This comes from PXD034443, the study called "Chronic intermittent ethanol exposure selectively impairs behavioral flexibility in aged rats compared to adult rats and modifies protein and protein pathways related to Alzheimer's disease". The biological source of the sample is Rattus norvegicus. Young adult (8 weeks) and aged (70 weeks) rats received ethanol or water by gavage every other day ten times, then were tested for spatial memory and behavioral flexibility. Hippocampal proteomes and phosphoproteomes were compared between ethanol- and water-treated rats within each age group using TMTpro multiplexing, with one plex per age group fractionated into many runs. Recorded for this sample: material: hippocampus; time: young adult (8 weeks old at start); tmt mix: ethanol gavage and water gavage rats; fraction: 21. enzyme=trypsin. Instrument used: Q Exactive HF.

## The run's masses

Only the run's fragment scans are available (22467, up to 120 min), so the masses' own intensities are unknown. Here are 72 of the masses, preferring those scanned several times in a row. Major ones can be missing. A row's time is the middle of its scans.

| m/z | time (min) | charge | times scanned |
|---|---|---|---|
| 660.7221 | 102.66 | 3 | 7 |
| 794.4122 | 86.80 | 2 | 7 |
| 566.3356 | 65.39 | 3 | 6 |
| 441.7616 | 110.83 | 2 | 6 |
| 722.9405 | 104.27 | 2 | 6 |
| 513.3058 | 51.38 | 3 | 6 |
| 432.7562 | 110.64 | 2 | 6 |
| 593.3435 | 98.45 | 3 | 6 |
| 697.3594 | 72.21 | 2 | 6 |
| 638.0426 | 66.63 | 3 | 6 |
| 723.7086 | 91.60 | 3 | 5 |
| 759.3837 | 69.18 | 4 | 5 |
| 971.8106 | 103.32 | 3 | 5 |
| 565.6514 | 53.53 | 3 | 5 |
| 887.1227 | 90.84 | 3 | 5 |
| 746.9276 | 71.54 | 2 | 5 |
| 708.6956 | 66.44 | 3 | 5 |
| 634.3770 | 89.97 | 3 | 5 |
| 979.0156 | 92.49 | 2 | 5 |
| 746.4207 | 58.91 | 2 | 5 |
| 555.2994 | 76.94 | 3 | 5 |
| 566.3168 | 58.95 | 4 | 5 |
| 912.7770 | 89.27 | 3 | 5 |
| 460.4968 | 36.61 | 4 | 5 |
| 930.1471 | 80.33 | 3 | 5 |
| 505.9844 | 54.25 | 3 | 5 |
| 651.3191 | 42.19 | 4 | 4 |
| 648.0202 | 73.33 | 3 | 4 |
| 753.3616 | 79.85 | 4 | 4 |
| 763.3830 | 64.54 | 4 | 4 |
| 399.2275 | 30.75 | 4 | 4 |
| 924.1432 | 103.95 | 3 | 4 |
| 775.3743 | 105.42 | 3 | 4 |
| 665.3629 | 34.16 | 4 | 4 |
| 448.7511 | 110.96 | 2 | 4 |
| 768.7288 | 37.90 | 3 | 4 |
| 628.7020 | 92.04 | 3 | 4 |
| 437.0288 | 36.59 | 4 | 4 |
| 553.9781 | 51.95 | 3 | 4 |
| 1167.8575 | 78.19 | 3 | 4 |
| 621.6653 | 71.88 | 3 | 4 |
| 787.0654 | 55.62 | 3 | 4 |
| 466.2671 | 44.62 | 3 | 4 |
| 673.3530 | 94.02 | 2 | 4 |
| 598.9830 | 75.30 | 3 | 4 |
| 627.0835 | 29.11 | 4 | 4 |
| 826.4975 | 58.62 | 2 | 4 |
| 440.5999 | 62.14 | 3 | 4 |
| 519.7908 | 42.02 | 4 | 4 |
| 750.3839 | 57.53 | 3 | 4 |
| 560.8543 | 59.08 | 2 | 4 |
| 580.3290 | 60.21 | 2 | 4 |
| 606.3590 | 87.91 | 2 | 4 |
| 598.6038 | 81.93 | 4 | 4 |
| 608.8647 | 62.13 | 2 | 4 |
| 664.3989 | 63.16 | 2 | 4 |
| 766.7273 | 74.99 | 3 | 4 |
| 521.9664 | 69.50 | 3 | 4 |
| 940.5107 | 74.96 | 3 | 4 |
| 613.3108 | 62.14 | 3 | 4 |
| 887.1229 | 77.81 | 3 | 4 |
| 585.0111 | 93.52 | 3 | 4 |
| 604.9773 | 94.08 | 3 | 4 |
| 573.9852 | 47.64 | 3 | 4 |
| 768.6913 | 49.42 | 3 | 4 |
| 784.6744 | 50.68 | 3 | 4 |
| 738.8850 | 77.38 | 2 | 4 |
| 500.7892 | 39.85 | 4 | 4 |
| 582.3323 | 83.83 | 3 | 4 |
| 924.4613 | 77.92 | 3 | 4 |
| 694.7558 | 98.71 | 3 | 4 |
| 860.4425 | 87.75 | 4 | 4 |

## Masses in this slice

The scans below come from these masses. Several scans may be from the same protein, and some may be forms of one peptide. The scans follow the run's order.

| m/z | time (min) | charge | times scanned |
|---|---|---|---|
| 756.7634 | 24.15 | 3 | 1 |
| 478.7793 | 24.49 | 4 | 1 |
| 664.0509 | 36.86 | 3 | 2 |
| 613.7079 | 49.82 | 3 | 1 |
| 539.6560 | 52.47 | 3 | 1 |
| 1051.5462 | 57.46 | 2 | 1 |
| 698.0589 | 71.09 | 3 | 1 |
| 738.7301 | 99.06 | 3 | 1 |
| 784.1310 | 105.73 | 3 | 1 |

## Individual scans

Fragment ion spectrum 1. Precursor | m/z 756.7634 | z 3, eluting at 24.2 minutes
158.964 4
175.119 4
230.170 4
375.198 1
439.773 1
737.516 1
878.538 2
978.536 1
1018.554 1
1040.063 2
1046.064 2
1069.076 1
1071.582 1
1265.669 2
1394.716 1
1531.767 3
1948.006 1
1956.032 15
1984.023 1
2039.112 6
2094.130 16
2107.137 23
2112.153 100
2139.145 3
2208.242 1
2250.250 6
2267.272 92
Interpretation: (tmtpro)-K(tmtpro)HEEEEAK(tmtpro)AER - high
Identified fragments:
175.119	y1
375.198	y3
439.773	y5++
737.516	b1
878.538	y5
1265.669	y8
1394.716	y9
1531.767	y10

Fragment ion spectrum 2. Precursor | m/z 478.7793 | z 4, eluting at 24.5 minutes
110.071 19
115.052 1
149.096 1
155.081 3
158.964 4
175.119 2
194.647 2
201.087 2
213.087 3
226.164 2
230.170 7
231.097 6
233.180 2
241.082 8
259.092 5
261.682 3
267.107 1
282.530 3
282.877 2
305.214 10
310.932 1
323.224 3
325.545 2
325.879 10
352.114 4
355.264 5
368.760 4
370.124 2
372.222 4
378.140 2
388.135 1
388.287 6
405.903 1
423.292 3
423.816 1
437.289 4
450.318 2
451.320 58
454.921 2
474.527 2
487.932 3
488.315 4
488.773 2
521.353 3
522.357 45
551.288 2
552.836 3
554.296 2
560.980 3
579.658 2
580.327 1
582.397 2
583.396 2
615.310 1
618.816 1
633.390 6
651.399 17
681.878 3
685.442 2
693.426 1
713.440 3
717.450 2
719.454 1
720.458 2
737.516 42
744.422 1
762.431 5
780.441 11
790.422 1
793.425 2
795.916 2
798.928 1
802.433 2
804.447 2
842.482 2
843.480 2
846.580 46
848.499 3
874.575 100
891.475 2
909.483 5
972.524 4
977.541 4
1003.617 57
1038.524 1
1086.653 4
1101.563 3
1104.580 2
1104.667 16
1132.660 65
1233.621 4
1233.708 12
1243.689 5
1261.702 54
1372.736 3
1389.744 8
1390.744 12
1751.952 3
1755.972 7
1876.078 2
Compared with scan 1, this peptide measures about 356.18 Da lighter. Shared peaks include that scan's b1. Shifted by that mass, divided by the ion's charge: scan 1's y5 to 522.357 (y2 here), y5++ to 261.682 (y2++ here), y8 to 909.483 (y5 here), y9 to 1038.524 (y6 here).
Interpretation: (tmtpro)-K(tmtpro)HEEEEAK(tmtpro) - very high
Identified fragments:
110.071	immonium H
201.087	int(EA)
226.164	y1++
231.097	int(EE-CO)
241.082	int(EE-H2O)
259.092	int(EE)
261.682	y2++
267.107	int(HE)
305.214	tag ion
370.124	int(EEE-H2O)
388.135	int(EEE)
451.320	y1
474.527	prec-NH3++++
487.932	b7+++
522.357	y2
633.390	y3-H2O
651.399	y3
737.516	b1
762.431	y4-H2O
780.441	y4
846.580	a2
874.575	b2
891.475	y5-H2O
909.483	y5
1003.617	b3
1038.524	y6
1104.667	a4
1132.660	b4
1233.708	a5
1243.689	b5-H2O
1261.702	b5
1372.736	b6-H2O
1390.744	b6

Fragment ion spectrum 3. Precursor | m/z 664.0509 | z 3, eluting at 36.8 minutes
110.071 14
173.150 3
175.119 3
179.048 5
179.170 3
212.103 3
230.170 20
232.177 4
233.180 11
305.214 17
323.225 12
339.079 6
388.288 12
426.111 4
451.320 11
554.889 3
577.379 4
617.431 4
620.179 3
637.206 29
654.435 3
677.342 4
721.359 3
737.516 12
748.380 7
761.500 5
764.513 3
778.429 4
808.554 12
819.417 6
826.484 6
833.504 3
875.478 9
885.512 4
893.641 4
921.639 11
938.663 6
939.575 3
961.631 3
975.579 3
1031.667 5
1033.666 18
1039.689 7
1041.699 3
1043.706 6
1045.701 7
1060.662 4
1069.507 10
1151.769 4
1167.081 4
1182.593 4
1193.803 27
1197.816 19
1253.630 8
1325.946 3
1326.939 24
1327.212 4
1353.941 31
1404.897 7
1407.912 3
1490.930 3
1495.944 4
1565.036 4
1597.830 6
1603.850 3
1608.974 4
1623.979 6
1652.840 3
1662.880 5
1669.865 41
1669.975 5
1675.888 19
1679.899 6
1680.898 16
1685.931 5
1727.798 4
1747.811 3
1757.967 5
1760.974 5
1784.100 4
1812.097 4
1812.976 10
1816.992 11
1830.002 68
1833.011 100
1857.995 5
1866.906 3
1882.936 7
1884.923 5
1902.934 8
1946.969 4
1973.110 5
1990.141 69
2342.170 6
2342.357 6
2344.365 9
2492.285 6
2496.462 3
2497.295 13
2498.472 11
Interpretation: (tmtpro)-K(tmtpro)ALK(tmtpro)PNSC(cam)C(cam) - very high
Identified fragments:
179.048	y1
305.214	tag ion
339.079	y2
426.111	y3
620.179	y5-NH3
637.206	y5
737.516	b1
808.554	b2
893.641	a3
921.639	b3
1069.507	y6
1182.593	y7
1253.630	y8
1325.946	a4
1353.941	b4
1565.036	b6
1784.100	a8
1812.097	b8
1990.141	prec

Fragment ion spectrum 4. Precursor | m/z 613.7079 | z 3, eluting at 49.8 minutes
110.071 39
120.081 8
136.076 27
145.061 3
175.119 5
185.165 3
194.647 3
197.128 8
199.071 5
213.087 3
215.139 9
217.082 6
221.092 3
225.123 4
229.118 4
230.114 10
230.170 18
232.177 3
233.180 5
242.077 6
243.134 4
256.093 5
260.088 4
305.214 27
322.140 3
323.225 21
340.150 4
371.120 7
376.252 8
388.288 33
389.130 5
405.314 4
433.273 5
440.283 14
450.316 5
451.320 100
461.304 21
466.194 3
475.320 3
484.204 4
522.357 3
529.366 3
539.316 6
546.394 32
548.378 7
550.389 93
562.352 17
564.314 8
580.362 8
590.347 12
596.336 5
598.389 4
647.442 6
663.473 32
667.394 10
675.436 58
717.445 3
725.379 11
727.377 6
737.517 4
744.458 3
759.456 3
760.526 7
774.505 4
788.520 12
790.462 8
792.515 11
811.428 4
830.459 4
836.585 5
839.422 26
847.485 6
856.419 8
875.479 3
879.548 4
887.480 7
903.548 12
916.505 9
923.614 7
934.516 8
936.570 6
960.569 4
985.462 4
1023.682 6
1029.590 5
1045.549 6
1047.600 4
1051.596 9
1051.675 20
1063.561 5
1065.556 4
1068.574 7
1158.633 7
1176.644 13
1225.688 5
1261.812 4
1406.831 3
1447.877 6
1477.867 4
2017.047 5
Interpretation: LK(tmtpro)EIDGSEIVK(tmtpro) - very high
Identified fragments:
145.061	int(GS)
199.071	int(SE-H2O)
215.139	int(EI-CO)
217.082	int(SE)
225.123	int(EI-H2O)
229.118	int(ID)
242.077	int(DGS-H2O)
243.134	int(EI)
260.088	int(DGS)
305.214	tag ion
389.130	int(DGSE)
451.320	y1
529.366	b2-NH3
546.394	b2
550.389	y2
562.352	int(K(tmtpro)E)
647.442	a3
663.473	y3
675.436	b3
760.526	a4
774.505	y4-H2O
788.520	b4
790.462	int(K(tmtpro)EID)
792.515	y4
879.548	y5
903.548	b5
936.570	y6
960.569	b6
1029.590	b7-H2O
1047.600	b7
1051.596	y7
1158.633	b8-H2O
1176.644	b8

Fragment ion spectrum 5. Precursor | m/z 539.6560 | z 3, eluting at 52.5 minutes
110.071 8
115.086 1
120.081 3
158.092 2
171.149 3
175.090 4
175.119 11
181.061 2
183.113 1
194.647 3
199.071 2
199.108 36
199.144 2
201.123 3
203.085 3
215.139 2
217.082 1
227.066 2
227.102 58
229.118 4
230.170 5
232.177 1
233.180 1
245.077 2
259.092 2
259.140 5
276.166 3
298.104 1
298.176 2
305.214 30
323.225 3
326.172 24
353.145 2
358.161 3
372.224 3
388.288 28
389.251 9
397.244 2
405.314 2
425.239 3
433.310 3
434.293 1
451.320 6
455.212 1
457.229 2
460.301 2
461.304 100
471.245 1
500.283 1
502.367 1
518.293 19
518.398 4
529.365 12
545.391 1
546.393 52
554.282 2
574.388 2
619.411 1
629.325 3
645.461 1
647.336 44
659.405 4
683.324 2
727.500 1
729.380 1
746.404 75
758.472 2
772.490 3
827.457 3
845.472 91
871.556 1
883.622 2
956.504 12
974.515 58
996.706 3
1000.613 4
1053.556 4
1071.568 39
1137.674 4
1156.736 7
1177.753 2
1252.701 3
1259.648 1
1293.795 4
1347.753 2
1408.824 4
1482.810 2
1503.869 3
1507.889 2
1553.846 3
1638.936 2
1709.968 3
Interpretation: LK(tmtpro)PEVVEELTR - very high
Identified fragments:
158.092	y1-NH3
171.149	int(VV-CO)
175.119	y1
199.108	int(PE-CO)
199.144	int(VV)
201.123	int(EV-CO)
215.139	int(LT)
227.102	int(PE)
229.118	int(EV)
259.092	int(EE)
259.140	y2-NH3
276.166	y2
305.214	tag ion
326.172	int(PEV)
358.161	int(VEE)
372.224	y3-NH3
389.251	y3
425.239	int(PEVV)
457.229	int(EVVE)
471.245	int(VEEL)
500.283	y4-H2O
518.293	y4
518.398	a2
529.365	b2-NH3
546.393	b2
554.282	int(PEVVE)
629.325	y5-H2O
647.336	y5
659.405	int(K(tmtpro)PE)
683.324	int(PEVVEE)
729.380	y6-NH3
746.404	y6
758.472	int(K(tmtpro)PEV)
772.490	b4
827.457	y7-H2O
845.472	y7
871.556	b5
956.504	y8-H2O
974.515	y8
1053.556	y9-H2O
1071.568	y9
1503.869	y10

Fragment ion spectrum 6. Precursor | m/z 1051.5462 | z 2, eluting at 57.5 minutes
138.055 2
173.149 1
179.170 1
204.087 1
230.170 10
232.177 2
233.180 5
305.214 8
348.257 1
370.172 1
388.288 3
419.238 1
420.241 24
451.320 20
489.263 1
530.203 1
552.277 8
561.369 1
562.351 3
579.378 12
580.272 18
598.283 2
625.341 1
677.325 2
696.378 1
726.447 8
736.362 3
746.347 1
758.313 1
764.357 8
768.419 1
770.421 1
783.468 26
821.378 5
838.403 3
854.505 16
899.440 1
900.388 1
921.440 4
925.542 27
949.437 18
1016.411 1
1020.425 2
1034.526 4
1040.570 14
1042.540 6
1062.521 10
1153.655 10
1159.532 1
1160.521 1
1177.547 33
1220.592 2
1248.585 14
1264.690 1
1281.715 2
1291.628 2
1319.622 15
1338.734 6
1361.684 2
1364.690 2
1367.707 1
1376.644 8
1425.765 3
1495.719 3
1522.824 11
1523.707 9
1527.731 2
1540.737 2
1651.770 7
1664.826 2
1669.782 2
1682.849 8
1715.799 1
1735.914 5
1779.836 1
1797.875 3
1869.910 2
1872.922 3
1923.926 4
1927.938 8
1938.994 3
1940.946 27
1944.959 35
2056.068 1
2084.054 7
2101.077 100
Interpretation: (tmtpro)-DC(cam)PSGQLDAAGFQK(tmtpro) - very high
Identified fragments:
305.214	tag ion
370.172	int(PSGQ)
420.241	b1
451.320	y1
552.277	a2
561.369	y2-H2O
562.351	y2-NH3
579.378	y2
580.272	b2
598.283	int(PSGQLD)
677.325	b3
726.447	y3
736.362	a4
746.347	b4-H2O
764.357	b4
783.468	y4
821.378	b5
854.505	y5
921.440	a6
925.542	y6
949.437	b6
1034.526	a7
1040.570	y7
1042.540	prec-H2O++
1062.521	b7
1153.655	y8
1159.532	b8-H2O
1160.521	b8-NH3
1177.547	b8
1220.592	a9
1248.585	b9
1264.690	y9-NH3
1281.715	y9
1291.628	a10
1319.622	b10
1338.734	y10
1376.644	b11
1425.765	y11
1495.719	a12
1522.824	y12
1523.707	b12
1651.770	b13
1664.826	y13-H2O
1682.849	y13

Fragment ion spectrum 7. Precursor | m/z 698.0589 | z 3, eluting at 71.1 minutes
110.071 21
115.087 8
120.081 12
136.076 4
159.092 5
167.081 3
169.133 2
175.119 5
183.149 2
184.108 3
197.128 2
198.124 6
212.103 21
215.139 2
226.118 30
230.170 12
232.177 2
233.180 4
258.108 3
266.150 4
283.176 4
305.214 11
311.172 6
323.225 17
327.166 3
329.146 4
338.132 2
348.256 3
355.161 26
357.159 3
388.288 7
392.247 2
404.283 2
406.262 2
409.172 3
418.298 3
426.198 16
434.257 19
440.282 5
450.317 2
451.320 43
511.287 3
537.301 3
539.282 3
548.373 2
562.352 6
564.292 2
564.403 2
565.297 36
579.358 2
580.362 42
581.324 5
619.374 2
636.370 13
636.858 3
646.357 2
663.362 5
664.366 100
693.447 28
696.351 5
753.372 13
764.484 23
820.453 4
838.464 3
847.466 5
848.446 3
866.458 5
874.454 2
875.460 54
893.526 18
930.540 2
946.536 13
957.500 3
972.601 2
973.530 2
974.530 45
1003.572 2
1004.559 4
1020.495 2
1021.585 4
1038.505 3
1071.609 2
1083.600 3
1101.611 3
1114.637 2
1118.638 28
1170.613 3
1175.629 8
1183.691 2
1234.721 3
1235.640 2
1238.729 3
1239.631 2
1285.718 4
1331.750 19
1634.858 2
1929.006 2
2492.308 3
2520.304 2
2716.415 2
Interpretation: (tmtpro)-EMVPNVPQEALEK(tmtpro) - very high
Identified fragments:
169.133	int(VP-CO)
184.108	int(PN-CO)
197.128	int(VP)
198.124	int(PQ-CO)
212.103	int(PN)
226.118	int(PQ)
258.108	int(QE)
305.214	tag ion
311.172	int(VPN)
329.146	int(QEA)
355.161	int(PQE)
406.262	a1
426.198	int(PQEA)
434.257	b1
451.320	y1
537.301	a2
539.282	int(PQEAL)
562.352	y2-H2O
565.297	b2
580.362	y2
636.370	a3
646.357	b3-H2O
664.366	b3
693.447	y3
764.484	y4
847.466	a5
875.460	b5
893.526	y5
946.536	a6
957.500	b6-NH3
974.530	b6
1003.572	y6-H2O
1004.559	y6-NH3
1021.585	y6
1101.611	y7-NH3
1118.638	y7
1331.750	y9

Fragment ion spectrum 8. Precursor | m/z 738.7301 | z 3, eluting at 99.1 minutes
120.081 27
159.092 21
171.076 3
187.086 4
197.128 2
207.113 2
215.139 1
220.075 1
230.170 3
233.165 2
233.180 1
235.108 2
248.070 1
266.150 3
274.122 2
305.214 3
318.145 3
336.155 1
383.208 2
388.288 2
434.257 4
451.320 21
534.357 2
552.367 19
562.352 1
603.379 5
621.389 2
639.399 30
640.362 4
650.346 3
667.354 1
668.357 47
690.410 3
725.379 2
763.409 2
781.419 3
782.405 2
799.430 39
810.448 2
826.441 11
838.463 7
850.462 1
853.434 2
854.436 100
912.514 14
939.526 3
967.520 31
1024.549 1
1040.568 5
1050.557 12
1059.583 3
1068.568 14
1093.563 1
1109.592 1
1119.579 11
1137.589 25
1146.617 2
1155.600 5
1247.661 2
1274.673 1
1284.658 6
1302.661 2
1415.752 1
Interpretation: (tmtpro)-ESFWITSFLC(cam)STK(tmtpro) - very high
Identified fragments:
120.081	immonium F
159.092	immonium W
197.128	int(IT-H2O)
207.113	int(SF-CO)
215.139	int(IT)
220.075	int(C(cam)S-CO)
235.108	int(SF)
248.070	int(C(cam)S)
274.122	int(LC(cam))
305.214	tag ion
318.145	int(TSF-H2O)
336.155	int(TSF)
434.257	b1
451.320	y1
534.357	y2-H2O
552.367	y2
621.389	y3-H2O
639.399	y3
640.362	a3
650.346	b3-H2O
668.357	b3
781.419	y4-H2O
782.405	y4-NH3
799.430	y4
826.441	a4
854.436	b4
912.514	y5
939.526	a5
967.520	b5
1040.568	a6
1050.557	b6-H2O
1059.583	y6
1068.568	b6
1137.589	b7-H2O
1146.617	y7
1155.600	b7
1247.661	y8
1274.673	a8
1284.658	b8-H2O
1302.661	b8
1415.752	b9

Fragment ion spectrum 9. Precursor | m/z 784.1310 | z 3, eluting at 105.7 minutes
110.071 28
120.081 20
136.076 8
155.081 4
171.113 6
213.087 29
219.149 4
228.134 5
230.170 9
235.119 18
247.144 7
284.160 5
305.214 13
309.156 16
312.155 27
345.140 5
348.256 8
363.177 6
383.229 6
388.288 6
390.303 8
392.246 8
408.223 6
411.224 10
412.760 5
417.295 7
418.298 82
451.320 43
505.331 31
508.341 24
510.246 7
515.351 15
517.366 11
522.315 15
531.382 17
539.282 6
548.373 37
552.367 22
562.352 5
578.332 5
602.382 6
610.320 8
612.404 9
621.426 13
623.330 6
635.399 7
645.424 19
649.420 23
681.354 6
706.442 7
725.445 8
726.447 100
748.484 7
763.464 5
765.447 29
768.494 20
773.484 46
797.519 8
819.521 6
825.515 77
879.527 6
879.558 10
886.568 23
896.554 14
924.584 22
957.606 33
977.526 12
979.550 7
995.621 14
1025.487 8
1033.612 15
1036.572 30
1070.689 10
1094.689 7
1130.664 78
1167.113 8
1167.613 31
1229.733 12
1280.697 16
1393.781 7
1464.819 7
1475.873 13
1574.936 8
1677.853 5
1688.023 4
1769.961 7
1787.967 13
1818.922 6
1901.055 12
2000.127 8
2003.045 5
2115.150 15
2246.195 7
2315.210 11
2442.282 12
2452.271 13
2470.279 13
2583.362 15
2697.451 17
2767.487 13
Interpretation: (tmtpro)-IVQQIAILMGC(cam)AILPHLR - very high
Identified fragments:
110.071	immonium H
305.214	tag ion
390.303	a1
418.298	b1
517.366	b2
522.315	y4
635.399	y5
645.424	b3
748.484	y6
773.484	b4
819.521	y7
886.568	b5
957.606	b6
979.550	y8
1036.572	y9
1070.689	b7
1167.613	y10
1280.697	y11
1393.781	y12
1464.819	y13

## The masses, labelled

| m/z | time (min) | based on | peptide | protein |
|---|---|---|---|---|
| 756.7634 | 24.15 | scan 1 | (tmtpro)-K(tmtpro)HEEEEAK(tmtpro)AER | Psma4 |
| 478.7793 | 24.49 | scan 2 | (tmtpro)-K(tmtpro)HEEEEAK(tmtpro) | Psma4 |
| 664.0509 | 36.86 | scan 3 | (tmtpro)-K(tmtpro)ALK(tmtpro)PNSC(cam)C(cam) | Uros |
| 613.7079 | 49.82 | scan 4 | LK(tmtpro)EIDGSEIVK(tmtpro) | Dock4 |
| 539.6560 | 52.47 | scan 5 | LK(tmtpro)PEVVEELTR | Ncs1 |
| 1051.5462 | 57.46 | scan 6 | (tmtpro)-DC(cam)PSGQLDAAGFQK(tmtpro) | Ncs1 |
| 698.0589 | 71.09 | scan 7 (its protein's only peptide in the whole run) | (tmtpro)-EMVPNVPQEALEK(tmtpro) | Vwa8 (rests on one peptide) |
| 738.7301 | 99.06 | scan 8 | (tmtpro)-ESFWITSFLC(cam)STK(tmtpro) | Dock4 |
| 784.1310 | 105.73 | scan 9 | (tmtpro)-IVQQIAILMGC(cam)AILPHLR | Sf3b1 |

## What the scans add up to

- Scans 1 and 2: 2 peptides of Proteasome subunit alpha type-4 (Psma4, P21670). These scans cover residues 239-249 of its 261 residues.
- Scans 4 and 8: 2 peptides of Dedicator of cytokinesis protein 4 (Dock4, A0A8I5ZNR8). These scans cover residues 565-577 and 604-614 of its 1978 residues.
- Scans 5 and 6: 2 peptides of Neuronal calcium sensor 1 (Ncs1, P62168). These scans cover residues 8-18 and 37-50 of its 190 residues.